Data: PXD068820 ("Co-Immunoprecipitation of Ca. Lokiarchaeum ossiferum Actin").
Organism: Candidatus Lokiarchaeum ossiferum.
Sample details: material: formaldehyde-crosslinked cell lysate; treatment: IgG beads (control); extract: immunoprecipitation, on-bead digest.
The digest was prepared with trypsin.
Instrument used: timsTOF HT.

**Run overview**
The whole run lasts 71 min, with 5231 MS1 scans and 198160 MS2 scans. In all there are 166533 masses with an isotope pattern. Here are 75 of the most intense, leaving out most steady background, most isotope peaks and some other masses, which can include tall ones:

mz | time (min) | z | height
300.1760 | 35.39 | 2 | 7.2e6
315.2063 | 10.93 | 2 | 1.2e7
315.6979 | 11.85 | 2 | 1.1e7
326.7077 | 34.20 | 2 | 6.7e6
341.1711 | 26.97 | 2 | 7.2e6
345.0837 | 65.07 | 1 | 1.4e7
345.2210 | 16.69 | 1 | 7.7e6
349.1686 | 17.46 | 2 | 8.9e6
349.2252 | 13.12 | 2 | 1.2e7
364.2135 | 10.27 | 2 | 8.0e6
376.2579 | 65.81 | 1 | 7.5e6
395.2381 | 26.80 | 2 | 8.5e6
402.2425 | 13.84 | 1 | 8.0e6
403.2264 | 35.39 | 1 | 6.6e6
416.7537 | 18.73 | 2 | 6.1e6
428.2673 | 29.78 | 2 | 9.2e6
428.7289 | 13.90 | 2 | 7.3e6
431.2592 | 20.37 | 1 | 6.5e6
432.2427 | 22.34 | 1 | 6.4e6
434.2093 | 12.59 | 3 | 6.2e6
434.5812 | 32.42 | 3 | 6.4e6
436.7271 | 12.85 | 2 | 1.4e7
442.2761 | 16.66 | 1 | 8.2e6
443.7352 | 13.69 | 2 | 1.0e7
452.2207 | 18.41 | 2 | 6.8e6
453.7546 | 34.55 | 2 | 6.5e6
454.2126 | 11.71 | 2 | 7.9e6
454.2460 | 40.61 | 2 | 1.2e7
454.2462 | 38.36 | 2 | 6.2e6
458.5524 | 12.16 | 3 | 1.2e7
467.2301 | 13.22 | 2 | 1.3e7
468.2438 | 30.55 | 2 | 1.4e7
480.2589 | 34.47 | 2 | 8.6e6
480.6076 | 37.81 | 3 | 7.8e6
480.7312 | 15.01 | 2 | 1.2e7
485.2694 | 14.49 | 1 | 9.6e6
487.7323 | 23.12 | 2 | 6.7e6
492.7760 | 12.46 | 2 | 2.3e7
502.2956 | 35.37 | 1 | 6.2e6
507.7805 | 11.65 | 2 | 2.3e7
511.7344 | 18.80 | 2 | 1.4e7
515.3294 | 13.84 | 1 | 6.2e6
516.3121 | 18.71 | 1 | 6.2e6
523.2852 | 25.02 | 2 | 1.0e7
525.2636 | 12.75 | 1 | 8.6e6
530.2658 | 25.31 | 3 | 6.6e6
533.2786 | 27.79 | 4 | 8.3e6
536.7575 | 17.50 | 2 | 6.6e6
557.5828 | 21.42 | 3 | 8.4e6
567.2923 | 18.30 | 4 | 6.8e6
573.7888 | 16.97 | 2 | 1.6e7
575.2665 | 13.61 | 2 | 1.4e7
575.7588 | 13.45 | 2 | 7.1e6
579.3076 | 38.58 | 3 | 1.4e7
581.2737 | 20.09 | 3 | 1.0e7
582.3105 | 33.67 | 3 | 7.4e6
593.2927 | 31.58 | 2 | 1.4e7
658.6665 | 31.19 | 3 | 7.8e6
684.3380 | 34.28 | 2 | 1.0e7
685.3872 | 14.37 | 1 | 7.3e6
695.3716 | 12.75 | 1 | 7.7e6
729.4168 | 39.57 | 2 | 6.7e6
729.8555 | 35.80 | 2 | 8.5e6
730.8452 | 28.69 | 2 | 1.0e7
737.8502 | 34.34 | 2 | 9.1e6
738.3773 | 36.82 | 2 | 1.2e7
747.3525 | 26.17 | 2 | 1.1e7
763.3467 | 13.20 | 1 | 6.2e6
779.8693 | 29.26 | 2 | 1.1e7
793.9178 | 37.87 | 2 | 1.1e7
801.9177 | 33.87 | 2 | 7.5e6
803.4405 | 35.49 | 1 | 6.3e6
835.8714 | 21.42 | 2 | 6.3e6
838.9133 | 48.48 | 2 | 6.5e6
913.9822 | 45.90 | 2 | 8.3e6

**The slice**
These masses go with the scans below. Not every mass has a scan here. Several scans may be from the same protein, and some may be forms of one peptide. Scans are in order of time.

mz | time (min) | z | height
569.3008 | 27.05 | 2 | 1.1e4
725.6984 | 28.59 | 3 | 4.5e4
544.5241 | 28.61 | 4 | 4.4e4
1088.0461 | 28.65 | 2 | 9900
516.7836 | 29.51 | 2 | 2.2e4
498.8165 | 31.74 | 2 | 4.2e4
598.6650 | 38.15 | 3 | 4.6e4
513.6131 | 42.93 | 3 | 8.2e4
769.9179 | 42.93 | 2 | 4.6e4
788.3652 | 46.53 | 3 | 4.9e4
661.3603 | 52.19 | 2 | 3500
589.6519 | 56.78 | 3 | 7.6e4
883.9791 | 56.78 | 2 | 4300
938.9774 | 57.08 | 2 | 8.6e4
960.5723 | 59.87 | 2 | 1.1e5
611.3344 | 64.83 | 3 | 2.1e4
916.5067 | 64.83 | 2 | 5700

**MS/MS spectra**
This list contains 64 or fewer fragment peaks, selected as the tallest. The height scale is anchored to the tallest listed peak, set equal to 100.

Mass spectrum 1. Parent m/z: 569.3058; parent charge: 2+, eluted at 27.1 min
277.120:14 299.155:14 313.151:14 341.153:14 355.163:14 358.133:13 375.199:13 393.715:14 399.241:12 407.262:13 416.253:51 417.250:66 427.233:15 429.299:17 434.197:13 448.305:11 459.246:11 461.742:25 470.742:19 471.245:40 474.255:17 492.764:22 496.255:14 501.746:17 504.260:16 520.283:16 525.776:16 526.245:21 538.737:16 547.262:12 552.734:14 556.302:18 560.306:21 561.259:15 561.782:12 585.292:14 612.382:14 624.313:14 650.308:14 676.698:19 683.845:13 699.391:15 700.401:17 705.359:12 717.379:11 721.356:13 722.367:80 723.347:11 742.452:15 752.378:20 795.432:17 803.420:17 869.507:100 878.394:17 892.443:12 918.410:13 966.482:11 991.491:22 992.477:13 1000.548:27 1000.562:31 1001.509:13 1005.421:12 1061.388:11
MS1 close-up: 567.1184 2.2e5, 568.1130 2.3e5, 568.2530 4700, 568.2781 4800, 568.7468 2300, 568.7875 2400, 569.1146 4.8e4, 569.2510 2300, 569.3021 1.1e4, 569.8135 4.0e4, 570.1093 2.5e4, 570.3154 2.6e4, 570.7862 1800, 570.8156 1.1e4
Match: HMGLSPVPATK
Estimated confidence: high, 99%
Protein: 3-ketoacyl-CoA thiolase (NEF87_001581, A0ABY6HP46)
Identified fragments: 416.253 is y4, 612.382 is y6, 869.507 is y9, 1000.548 is y10, 526.245 is b5, 722.367 is b7, 991.491 is b10, 496.255 is b10²⁺, 560.306 is prec-H2O²⁺

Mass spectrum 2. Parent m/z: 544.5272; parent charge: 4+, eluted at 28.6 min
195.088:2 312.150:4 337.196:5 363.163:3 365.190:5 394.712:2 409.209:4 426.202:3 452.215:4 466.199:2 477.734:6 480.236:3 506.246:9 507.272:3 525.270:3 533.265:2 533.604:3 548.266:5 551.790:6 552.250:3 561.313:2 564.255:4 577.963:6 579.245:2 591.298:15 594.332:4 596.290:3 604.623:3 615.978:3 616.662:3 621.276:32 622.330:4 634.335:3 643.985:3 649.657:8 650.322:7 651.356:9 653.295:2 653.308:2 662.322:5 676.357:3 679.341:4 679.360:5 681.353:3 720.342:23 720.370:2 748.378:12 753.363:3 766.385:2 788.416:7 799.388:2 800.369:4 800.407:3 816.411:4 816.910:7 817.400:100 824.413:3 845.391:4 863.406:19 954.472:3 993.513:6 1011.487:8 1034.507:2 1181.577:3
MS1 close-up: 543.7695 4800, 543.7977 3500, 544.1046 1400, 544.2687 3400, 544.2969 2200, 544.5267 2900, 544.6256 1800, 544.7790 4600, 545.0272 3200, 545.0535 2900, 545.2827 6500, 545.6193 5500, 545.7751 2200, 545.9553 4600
Match: EVTNVHGSGIGLGHPVGC(+57.02)TGAR
Estimated confidence: high, 99%
Protein: 3-ketoacyl-CoA thiolase (NEF87_001581, A0ABY6HP46)
Identified fragments: 564.255 is y5, 621.276 is y6, 720.342 is y7, 817.400 is y8, 409.209 is y8²⁺, 954.472 is y9, 477.734 is y9²⁺, 1011.487 is y10, 506.246 is y10²⁺, 1181.577 is y12, 591.298 is y12²⁺, 676.357 is y14²⁺, 480.236 is y15³⁺, 748.378 is y16²⁺, 816.910 is y17²⁺, 577.963 is y18³⁺, 615.978 is y19³⁺, 649.657 is y20³⁺, 643.985 is b20³⁺, 799.388 is y8-H2O, 800.369 is y8-NH3, 312.150 is b3-H2O, 426.202 is b4-H2O, 525.270 is b5-H2O, 662.322 is b6-H2O, 863.406 is b9-H2O, 1034.507 is b11-NH3, 195.088 is internal HG

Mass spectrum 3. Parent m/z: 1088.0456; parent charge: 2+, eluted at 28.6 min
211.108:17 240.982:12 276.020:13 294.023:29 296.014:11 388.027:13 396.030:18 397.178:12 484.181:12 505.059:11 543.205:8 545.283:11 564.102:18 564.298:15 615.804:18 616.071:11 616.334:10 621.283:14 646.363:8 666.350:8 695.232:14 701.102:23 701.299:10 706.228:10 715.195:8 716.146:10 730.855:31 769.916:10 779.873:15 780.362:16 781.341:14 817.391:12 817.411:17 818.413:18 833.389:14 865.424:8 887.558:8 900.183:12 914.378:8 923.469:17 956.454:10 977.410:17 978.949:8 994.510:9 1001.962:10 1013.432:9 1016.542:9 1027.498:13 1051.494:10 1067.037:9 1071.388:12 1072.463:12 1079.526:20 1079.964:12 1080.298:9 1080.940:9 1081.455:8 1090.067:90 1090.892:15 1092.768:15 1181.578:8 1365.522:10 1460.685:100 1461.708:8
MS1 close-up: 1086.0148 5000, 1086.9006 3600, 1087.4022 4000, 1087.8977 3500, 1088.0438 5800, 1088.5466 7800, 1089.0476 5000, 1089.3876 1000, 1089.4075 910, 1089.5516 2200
The same neutral mass as scan 2, at another charge and at about the same time. Shared peaks include that scan's y6, y8 and y12.
Match: EVTNVHGSGIGLGHPVGC(+57.02)TGAR
Estimated confidence: low, 60%
Protein: 3-ketoacyl-CoA thiolase (NEF87_001581, A0ABY6HP46), if the peptide is right
Identified fragments: 621.283 is y6, 817.391 is y8, 1181.578 is y12, 923.469 is y19²⁺, 994.510 is b10, 211.108 is b2-H2O, 956.454 is b20-H2O²⁺, 1079.526 is prec-NH3²⁺

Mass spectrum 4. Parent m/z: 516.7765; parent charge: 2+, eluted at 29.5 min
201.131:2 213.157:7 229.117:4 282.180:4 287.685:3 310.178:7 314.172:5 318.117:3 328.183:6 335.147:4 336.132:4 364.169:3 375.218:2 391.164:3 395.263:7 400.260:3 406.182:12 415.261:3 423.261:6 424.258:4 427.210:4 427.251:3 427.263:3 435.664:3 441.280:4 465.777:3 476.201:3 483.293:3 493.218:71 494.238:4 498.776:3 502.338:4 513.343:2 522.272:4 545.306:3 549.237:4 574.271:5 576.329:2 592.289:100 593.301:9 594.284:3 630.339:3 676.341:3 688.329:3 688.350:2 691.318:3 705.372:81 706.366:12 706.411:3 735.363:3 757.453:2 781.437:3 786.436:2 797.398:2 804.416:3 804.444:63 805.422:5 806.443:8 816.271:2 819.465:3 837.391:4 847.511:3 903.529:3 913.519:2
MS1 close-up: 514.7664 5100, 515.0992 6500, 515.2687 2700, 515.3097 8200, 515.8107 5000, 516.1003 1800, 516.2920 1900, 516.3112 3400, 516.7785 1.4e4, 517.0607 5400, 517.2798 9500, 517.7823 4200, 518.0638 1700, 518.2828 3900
Match: EVVIVSAC(+57.02)R
Estimated confidence: high, 99%
Protein: 3-ketoacyl-CoA thiolase (NEF87_001581, A0ABY6HP46)
Identified fragments: 335.147 is y2, 406.182 is y3, 493.218 is y4, 592.289 is y5, 705.372 is y6, 804.444 is y7, 229.117 is b2, 328.183 is b3, 318.117 is y2-NH3, 476.201 is y4-NH3, 574.271 is y5-H2O, 688.350 is y6-NH3, 786.436 is y7-H2O, 310.178 is b3-H2O, 423.261 is b4-H2O, 213.157 is internal VI

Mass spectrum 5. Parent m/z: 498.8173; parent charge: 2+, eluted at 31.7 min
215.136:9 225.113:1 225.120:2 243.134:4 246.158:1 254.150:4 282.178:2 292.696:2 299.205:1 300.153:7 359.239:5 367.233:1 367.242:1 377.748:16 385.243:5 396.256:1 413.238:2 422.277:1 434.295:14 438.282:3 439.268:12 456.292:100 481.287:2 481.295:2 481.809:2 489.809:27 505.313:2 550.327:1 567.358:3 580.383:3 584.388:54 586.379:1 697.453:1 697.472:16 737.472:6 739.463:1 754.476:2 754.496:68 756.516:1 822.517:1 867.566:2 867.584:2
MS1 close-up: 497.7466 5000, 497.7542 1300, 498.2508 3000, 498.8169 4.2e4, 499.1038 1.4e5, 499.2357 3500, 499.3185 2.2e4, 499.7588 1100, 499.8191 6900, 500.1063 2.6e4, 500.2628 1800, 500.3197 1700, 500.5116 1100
Match: ELGLKPLAR
Estimated confidence: high, 99%
Protein: 3-ketoacyl-CoA thiolase (NEF87_001581, A0ABY6HP46)
Identified fragments: 246.158 is y2, 359.239 is y3, 456.292 is y4, 584.388 is y5, 292.696 is y5²⁺, 697.472 is y6, 754.496 is y7, 377.748 is y7²⁺, 867.584 is y8, 434.295 is y8²⁺, 243.134 is b2, 300.153 is b3, 413.238 is b4, 822.517 is b8, 438.282 is y4-H2O, 439.268 is y4-NH3, 567.358 is y5-NH3, 737.472 is y7-NH3, 225.120 is b2-H2O, 367.233 is b7-H2O²⁺, 215.136 is a2, 385.243 is a4, 489.809 is prec-H2O²⁺, 299.205 is internal GLK

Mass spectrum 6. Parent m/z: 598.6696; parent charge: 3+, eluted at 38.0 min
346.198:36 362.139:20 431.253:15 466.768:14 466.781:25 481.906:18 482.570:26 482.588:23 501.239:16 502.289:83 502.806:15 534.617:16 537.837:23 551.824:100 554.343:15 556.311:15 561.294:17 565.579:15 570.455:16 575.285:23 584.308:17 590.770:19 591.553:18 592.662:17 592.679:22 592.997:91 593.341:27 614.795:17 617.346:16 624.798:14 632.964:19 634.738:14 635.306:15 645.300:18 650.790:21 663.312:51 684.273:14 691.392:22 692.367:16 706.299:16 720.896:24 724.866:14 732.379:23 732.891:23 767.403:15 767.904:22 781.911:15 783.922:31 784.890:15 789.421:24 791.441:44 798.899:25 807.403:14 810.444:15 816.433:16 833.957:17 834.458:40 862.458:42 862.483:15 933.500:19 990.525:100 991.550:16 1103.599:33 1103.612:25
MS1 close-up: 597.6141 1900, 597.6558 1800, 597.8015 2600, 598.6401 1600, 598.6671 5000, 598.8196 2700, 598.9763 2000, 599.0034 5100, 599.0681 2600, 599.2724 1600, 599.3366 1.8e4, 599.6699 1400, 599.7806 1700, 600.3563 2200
Match: KVQTPHLGAAVMTEAIK
Estimated confidence: high, 99%
Protein: 3-ketoacyl-CoA thiolase (NEF87_001581, A0ABY6HP46)
Identified fragments: 692.367 is y6, 791.441 is y7, 862.458 is y8, 933.500 is y9, 990.525 is y10, 1103.612 is y11, 783.922 is y15²⁺, 691.392 is b6, 346.198 is b6²⁺, 431.253 is b8²⁺, 466.768 is b9²⁺, 502.289 is b10²⁺, 551.824 is b11²⁺, 617.346 is b12²⁺, 732.379 is b14²⁺, 767.904 is b15²⁺, 592.662 is prec-H2O³⁺, 592.997 is prec-NH3³⁺, 362.139 is internal MTE

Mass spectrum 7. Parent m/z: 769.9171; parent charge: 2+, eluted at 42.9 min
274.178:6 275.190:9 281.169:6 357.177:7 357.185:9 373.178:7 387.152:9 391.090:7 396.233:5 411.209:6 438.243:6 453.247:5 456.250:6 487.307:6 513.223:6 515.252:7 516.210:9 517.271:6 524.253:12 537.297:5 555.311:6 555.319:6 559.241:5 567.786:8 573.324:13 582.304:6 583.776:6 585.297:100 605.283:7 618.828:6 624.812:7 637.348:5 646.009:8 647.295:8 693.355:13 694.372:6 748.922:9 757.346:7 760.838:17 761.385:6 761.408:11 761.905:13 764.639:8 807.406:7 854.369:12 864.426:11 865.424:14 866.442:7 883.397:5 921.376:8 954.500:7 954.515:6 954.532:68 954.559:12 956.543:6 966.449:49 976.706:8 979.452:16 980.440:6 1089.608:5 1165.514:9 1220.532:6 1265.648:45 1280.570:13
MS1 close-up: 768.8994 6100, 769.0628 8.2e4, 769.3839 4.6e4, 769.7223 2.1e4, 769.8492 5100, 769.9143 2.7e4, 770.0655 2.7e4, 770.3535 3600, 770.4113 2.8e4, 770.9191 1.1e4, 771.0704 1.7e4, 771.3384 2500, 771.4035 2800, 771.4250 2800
Match: RAEIDPNILQDVR
Estimated confidence: fairly high, 90%
Protein: 3-ketoacyl-CoA thiolase (NEF87_001581, A0ABY6HP46)
Identified fragments: 517.271 is y4, 954.532 is y8, 357.185 is b3, 585.297 is b5, 1265.648 is b11, 453.247 is b4-NH3, 624.812 is b11-NH3²⁺, 761.408 is prec-NH3²⁺, 357.177 is internal LQD, 761.905 is prec-NH3²⁺ isotope

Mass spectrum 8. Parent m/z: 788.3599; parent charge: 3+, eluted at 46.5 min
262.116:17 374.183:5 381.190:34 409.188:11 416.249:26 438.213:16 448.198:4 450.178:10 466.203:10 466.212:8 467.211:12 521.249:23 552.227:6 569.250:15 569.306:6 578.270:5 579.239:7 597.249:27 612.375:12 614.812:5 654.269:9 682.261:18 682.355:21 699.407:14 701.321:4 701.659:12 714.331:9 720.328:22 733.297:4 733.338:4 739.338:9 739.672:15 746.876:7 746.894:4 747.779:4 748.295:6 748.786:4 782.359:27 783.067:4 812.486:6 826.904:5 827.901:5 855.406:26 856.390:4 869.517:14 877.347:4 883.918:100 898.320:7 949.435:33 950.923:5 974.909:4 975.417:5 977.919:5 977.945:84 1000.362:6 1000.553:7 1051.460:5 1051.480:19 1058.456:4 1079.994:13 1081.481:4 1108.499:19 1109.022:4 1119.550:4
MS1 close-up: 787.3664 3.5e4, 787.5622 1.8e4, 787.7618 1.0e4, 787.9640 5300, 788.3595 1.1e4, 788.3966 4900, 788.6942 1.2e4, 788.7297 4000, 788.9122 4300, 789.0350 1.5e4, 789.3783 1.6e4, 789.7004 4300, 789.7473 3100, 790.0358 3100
Against scan 1, this peptide measures about 1225.46 Da heavier. The peaks in common include scan 1's y4, y6, y9 and y10.
Match: FGGFGMGGC(+57.02)EPEHMGLSPVPATK
Estimated confidence: high, 99%
Protein: 3-ketoacyl-CoA thiolase (NEF87_001581, A0ABY6HP46)
Identified fragments: 416.249 is y4, 612.375 is y6, 699.407 is y7, 812.486 is y8, 869.517 is y9, 1000.553 is y10, 569.306 is y11²⁺, 682.355 is y13²⁺, 746.876 is y14²⁺, 826.904 is y15²⁺, 855.406 is y16²⁺, 883.918 is y17²⁺, 949.435 is y18²⁺, 977.945 is y19²⁺, 1051.480 is y20²⁺, 701.321 is y20³⁺, 1079.994 is y21²⁺, 720.328 is y21³⁺, 1108.499 is y22²⁺, 739.338 is y22³⁺, 262.116 is b3, 409.188 is b4, 466.212 is b5, 597.249 is b6, 654.269 is b7, 1000.362 is b10, 682.261 is b13²⁺, 747.779 is b14²⁺, 1058.456 is b21²⁺, 448.198 is b5-H2O, 579.239 is b6-H2O, 381.190 is a4, 438.213 is a5, 569.250 is a6, 782.359 is prec-H2O³⁺, 552.227 is internal PEHMG, 739.672 is y22³⁺ isotope

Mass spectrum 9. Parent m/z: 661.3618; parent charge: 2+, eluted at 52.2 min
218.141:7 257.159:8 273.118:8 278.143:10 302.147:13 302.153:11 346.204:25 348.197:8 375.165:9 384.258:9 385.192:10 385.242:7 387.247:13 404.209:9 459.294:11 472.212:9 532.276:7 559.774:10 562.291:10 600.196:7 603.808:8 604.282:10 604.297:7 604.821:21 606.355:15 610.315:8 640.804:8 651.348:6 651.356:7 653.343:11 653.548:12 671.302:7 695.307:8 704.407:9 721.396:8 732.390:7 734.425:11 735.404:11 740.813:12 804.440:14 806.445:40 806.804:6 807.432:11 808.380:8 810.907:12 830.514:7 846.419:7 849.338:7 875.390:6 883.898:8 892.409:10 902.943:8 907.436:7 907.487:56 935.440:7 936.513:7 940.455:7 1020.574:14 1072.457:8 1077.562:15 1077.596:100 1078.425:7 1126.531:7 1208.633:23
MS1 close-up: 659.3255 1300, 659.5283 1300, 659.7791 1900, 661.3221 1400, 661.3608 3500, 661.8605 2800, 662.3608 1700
Match: IMGLTAEFLAQK
Estimated confidence: high, 99%
Protein: 3-ketoacyl-CoA thiolase (NEF87_001581, A0ABY6HP46)
Identified fragments: 346.204 is y3, 459.294 is y4, 606.355 is y5, 735.404 is y6, 806.445 is y7, 907.487 is y8, 1020.574 is y9, 1077.596 is y10, 1208.633 is y11, 604.821 is y11²⁺, 302.153 is b3, 257.159 is y2-H2O

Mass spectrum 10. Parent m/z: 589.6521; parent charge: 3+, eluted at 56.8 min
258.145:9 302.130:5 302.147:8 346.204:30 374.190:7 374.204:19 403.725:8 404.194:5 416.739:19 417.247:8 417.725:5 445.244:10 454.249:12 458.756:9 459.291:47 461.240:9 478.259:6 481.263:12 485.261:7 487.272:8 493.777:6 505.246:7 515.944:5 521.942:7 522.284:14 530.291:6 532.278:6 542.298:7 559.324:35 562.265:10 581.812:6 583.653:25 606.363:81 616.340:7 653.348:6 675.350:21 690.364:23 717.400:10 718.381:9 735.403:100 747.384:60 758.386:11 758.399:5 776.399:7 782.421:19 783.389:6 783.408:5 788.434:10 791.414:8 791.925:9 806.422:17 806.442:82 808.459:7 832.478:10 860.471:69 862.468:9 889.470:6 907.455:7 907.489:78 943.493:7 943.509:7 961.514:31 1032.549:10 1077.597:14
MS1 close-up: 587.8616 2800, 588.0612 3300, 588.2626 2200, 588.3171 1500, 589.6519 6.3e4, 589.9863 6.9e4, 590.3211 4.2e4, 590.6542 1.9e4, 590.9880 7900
Compared with scan 9, this peptide measures about 445.23 Da heavier. The peaks in common include that scan's y3, y4, y5, y6, y7, y8 and y10. Moved by the same mass: that scan's b3 to 747.384 (b7 here).
Match: GKPYIMGLTAEFLAQK
Estimated confidence: high, 99%
Protein: 3-ketoacyl-CoA thiolase (NEF87_001581, A0ABY6HP46)
Identified fragments: 346.204 is y3, 459.291 is y4, 606.363 is y5, 735.403 is y6, 806.442 is y7, 403.725 is y7²⁺, 907.489 is y8, 454.249 is y8²⁺, 1077.597 is y10, 791.414 is y14²⁺, 559.324 is b5, 690.364 is b6, 747.384 is b7, 374.190 is b7²⁺, 860.471 is b8, 961.514 is b9, 481.263 is b9²⁺, 1032.549 is b10, 258.145 is y2-NH3, 717.400 is y6-H2O, 718.381 is y6-NH3, 788.434 is y7-H2O, 889.470 is y8-H2O, 445.244 is y8-H2O²⁺, 530.291 is y10-H2O²⁺, 782.421 is y14-H2O²⁺, 542.298 is b5-NH3, 943.509 is b9-H2O, 832.478 is a8, 583.653 is prec-H2O³⁺, 461.240 is internal AEFL, 505.246 is internal PYIM, 562.265 is internal PYIMG, 675.350 is internal PYIMGL

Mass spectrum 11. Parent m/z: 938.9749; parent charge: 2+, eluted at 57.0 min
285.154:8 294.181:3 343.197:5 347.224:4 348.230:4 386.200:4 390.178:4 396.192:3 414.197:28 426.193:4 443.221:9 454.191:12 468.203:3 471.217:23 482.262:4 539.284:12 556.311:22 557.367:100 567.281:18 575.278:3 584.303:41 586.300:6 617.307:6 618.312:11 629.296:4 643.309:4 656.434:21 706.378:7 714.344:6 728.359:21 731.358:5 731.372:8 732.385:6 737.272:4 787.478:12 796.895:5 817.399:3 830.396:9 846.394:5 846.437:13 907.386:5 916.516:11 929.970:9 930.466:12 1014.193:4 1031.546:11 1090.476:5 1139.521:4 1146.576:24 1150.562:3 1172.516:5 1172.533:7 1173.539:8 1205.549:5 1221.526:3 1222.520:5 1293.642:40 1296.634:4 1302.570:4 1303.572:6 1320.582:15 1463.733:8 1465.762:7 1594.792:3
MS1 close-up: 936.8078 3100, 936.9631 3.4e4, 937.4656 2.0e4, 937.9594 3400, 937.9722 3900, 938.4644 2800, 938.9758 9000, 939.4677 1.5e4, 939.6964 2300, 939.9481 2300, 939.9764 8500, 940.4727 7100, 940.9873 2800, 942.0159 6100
Match: ANVEGIFDDEMVPITVK
Estimated confidence: high, 99%
Protein: 3-ketoacyl-CoA thiolase (NEF87_001581, A0ABY6HP46)
Identified fragments: 347.224 is y3, 557.367 is y5, 656.434 is y6, 787.478 is y7, 916.516 is y8, 1031.546 is y9, 1146.576 is y10, 1293.642 is y11, 1463.733 is y13, 732.385 is y13²⁺, 796.895 is y14²⁺, 846.437 is y15²⁺, 285.154 is b3, 414.197 is b4, 471.217 is b5, 584.303 is b6, 731.372 is b7, 846.394 is b8, 1090.476 is b10, 1221.526 is b11, 1320.582 is b12, 396.192 is b4-H2O, 454.191 is b5-NH3, 567.281 is b6-NH3, 714.344 is b7-NH3, 1302.570 is b12-H2O, 1303.572 is b12-NH3, 443.221 is a5, 556.311 is a6, 929.970 is prec-H2O²⁺, 930.466 is prec-NH3²⁺, 1222.520 is b11 isotope

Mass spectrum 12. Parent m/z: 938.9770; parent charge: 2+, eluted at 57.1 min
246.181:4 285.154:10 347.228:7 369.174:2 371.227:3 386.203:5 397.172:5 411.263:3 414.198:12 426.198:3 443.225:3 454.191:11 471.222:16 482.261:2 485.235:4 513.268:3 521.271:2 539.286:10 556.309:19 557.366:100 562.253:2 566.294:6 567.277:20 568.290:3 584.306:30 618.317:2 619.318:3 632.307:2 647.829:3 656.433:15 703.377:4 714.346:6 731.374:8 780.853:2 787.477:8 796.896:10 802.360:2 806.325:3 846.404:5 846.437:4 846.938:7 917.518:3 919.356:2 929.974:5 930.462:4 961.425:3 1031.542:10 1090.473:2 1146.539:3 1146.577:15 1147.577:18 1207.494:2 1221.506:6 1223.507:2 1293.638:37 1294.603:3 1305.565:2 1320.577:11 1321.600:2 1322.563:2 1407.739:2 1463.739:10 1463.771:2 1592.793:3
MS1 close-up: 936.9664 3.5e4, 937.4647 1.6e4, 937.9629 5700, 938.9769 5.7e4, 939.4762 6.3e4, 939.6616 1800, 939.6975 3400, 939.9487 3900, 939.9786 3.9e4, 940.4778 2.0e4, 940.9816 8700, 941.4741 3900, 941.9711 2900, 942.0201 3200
The same precursor as scan 11 and at about the same time. Shared peaks include that scan's y6, y7, y9, y10, y11, y13, y14²⁺ and y15²⁺.
Match: ANVEGIFDDEMVPITVK
Estimated confidence: high, 99%
Protein: 3-ketoacyl-CoA thiolase (NEF87_001581, A0ABY6HP46)
Identified fragments: 246.181 is y2, 347.228 is y3, 557.366 is y5, 656.433 is y6, 787.477 is y7, 1031.542 is y9, 1146.577 is y10, 1293.638 is y11, 1463.739 is y13, 1592.793 is y14, 796.896 is y14²⁺, 846.437 is y15²⁺, 285.154 is b3, 414.198 is b4, 471.222 is b5, 584.306 is b6, 731.374 is b7, 846.404 is b8, 961.425 is b9, 1090.473 is b10, 1221.506 is b11, 1320.577 is b12, 397.172 is b4-NH3, 454.191 is b5-NH3, 566.294 is b6-H2O, 567.277 is b6-NH3, 714.346 is b7-NH3, 386.203 is a4, 443.225 is a5, 556.309 is a6, 703.377 is a7, 929.974 is prec-H2O²⁺, 930.462 is prec-NH3²⁺, 411.263 is internal VPIT, 846.938 is y15²⁺ isotope, 1147.577 is y10 isotope

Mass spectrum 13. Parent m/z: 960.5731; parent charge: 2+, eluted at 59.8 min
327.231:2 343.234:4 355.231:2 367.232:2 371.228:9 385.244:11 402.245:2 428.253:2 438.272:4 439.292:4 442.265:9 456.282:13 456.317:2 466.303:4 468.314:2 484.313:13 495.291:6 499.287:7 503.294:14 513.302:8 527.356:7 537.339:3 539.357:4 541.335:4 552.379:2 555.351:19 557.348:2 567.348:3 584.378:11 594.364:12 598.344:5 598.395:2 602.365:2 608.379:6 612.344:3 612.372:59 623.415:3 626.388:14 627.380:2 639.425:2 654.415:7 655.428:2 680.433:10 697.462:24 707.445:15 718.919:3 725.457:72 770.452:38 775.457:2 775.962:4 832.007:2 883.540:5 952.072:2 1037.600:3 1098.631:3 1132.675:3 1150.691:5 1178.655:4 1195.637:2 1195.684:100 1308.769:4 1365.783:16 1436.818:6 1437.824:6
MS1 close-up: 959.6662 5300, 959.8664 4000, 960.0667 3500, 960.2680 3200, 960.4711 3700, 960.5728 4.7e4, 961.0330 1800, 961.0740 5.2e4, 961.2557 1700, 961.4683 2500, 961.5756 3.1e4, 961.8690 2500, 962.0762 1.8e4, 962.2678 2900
Match: VSALLAGIPNTIPAVTINR
Estimated confidence: high, 99%
Protein: 3-ketoacyl-CoA thiolase (NEF87_001581, A0ABY6HP46)
Identified fragments: 402.245 is y3, 503.294 is y4, 602.365 is y5, 770.452 is y7, 883.540 is y8, 1098.631 is y10, 1195.684 is y11, 598.344 is y11²⁺, 1308.769 is y12, 1365.783 is y13, 1436.818 is y14, 718.919 is y14²⁺, 775.457 is y15²⁺, 832.007 is y16²⁺, 371.228 is b4, 484.313 is b5, 555.351 is b6, 612.372 is b7, 725.457 is b8, 1037.600 is b11, 1150.691 is b12, 1178.655 is y11-NH3, 466.303 is b5-H2O, 537.339 is b6-H2O, 594.364 is b7-H2O, 707.445 is b8-H2O, 1132.675 is b12-H2O, 343.234 is a4, 456.317 is a5, 527.356 is a6, 584.378 is a7, 697.462 is a8, 952.072 is prec-NH3²⁺, 385.244 is internal SALL, 428.253 is internal VTIN, 775.962 is y15²⁺ isotope, 1437.824 is y14 isotope

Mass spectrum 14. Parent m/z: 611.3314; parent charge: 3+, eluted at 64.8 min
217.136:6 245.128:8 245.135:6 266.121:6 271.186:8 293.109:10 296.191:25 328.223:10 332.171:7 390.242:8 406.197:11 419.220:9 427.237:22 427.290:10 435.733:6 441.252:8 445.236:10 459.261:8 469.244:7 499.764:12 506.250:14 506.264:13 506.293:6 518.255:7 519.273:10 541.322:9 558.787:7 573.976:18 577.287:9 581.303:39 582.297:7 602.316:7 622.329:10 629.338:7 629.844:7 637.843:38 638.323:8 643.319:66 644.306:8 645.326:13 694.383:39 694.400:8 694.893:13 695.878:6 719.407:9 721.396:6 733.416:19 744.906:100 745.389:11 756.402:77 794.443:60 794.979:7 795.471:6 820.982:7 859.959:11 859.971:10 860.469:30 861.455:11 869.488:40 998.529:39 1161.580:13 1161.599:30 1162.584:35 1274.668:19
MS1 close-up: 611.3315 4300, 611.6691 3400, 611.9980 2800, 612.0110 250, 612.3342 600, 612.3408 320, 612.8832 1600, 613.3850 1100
Match: IMVTLLYELIHSGNTK
Estimated confidence: high, 99%
Protein: 3-ketoacyl-CoA thiolase (NEF87_001581, A0ABY6HP46)
Identified fragments: 419.220 is y4, 506.250 is y5, 643.319 is y6, 756.402 is y7, 869.488 is y8, 998.529 is y9, 499.764 is y9²⁺, 1161.599 is y10, 581.303 is y10²⁺, 1274.668 is y11, 637.843 is y11²⁺, 694.383 is y12²⁺, 744.906 is y13²⁺, 794.443 is y14²⁺, 859.959 is y15²⁺, 245.135 is b2, 629.338 is y11-NH3²⁺, 427.237 is b4-H2O, 217.136 is a2, 328.223 is internal TLL, 390.242 is internal LLY, 406.197 is internal LYE, 427.290 is internal VTLL, 629.844 is y11-NH3²⁺ isotope

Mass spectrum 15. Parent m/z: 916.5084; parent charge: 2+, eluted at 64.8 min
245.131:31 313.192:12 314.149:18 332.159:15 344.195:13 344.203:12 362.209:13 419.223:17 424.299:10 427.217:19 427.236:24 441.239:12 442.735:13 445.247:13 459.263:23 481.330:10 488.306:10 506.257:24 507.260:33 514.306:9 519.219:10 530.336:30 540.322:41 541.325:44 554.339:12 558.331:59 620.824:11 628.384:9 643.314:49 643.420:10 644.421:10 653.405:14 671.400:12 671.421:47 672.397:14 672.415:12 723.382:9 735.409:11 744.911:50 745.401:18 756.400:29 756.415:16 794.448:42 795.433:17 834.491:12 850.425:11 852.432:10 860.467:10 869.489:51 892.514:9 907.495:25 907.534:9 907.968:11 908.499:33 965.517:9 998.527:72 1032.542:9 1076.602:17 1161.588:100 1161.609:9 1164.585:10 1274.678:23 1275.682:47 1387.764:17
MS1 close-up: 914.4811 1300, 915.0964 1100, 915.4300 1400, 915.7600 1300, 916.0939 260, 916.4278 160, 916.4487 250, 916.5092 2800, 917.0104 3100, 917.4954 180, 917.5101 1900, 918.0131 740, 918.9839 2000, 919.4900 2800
Same neutral mass as scan 14, at another charge and at about the same time. Recurring here: that scan's y6, y7, y8, y9, y10, y11, y13²⁺ and y14²⁺.
Match: IMVTLLYELIHSGNTK
Estimated confidence: high, 99%
Protein: 3-ketoacyl-CoA thiolase (NEF87_001581, A0ABY6HP46)
Identified fragments: 362.209 is y3, 419.223 is y4, 506.257 is y5, 643.314 is y6, 756.400 is y7, 869.489 is y8, 998.527 is y9, 1161.588 is y10, 1274.678 is y11, 1387.764 is y12, 744.911 is y13²⁺, 794.448 is y14²⁺, 245.131 is b2, 344.203 is b3, 445.247 is b4, 558.331 is b5, 671.421 is b6, 834.491 is b7, 1076.602 is b9, 344.195 is y3-H2O, 427.236 is b4-H2O, 540.322 is b5-H2O, 653.405 is b6-H2O, 530.336 is a5, 643.420 is a6, 907.495 is prec-H2O²⁺

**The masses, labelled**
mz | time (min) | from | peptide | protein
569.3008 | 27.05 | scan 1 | HMGLSPVPATK | 3-ketoacyl-CoA thiolase (A0ABY6HP46)
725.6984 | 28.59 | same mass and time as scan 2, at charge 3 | EVTNVHGSGIGLGHPVGC(+57.02)TGAR | 3-ketoacyl-CoA thiolase (A0ABY6HP46)
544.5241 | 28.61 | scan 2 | EVTNVHGSGIGLGHPVGC(+57.02)TGAR | 3-ketoacyl-CoA thiolase (A0ABY6HP46)
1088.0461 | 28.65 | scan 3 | EVTNVHGSGIGLGHPVGC(+57.02)TGAR (uncertain) | 3-ketoacyl-CoA thiolase (A0ABY6HP46), if the peptide is right
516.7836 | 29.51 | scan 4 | EVVIVSAC(+57.02)R | 3-ketoacyl-CoA thiolase (A0ABY6HP46)
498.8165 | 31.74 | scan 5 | ELGLKPLAR | 3-ketoacyl-CoA thiolase (A0ABY6HP46)
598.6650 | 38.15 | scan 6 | KVQTPHLGAAVMTEAIK | 3-ketoacyl-CoA thiolase (A0ABY6HP46)
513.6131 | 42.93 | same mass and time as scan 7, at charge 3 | RAEIDPNILQDVR | 3-ketoacyl-CoA thiolase (A0ABY6HP46)
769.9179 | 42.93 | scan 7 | RAEIDPNILQDVR | 3-ketoacyl-CoA thiolase (A0ABY6HP46)
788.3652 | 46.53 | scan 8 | FGGFGMGGC(+57.02)EPEHMGLSPVPATK | 3-ketoacyl-CoA thiolase (A0ABY6HP46)
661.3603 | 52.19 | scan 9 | IMGLTAEFLAQK | 3-ketoacyl-CoA thiolase (A0ABY6HP46)
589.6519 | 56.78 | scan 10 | GKPYIMGLTAEFLAQK | 3-ketoacyl-CoA thiolase (A0ABY6HP46)
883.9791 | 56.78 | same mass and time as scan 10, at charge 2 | GKPYIMGLTAEFLAQK | 3-ketoacyl-CoA thiolase (A0ABY6HP46)
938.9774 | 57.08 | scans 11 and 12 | ANVEGIFDDEMVPITVK | 3-ketoacyl-CoA thiolase (A0ABY6HP46)
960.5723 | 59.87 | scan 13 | VSALLAGIPNTIPAVTINR | 3-ketoacyl-CoA thiolase (A0ABY6HP46)
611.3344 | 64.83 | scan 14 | IMVTLLYELIHSGNTK | 3-ketoacyl-CoA thiolase (A0ABY6HP46)
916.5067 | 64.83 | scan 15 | IMVTLLYELIHSGNTK | 3-ketoacyl-CoA thiolase (A0ABY6HP46)

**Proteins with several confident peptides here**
- Scans 1, 2, 4, 5, 6, 7, 8, 9, 10, 11, 12, 13, 14 and 15: 12 peptides of 3-ketoacyl-CoA thiolase (NEF87_001581, A0ABY6HP46). These scans cover residues 72-80, 92-121, 137-155, 236-251, 273-289, 352-383 and 421-458 of its 478 residues. Scan 3 may belong here too.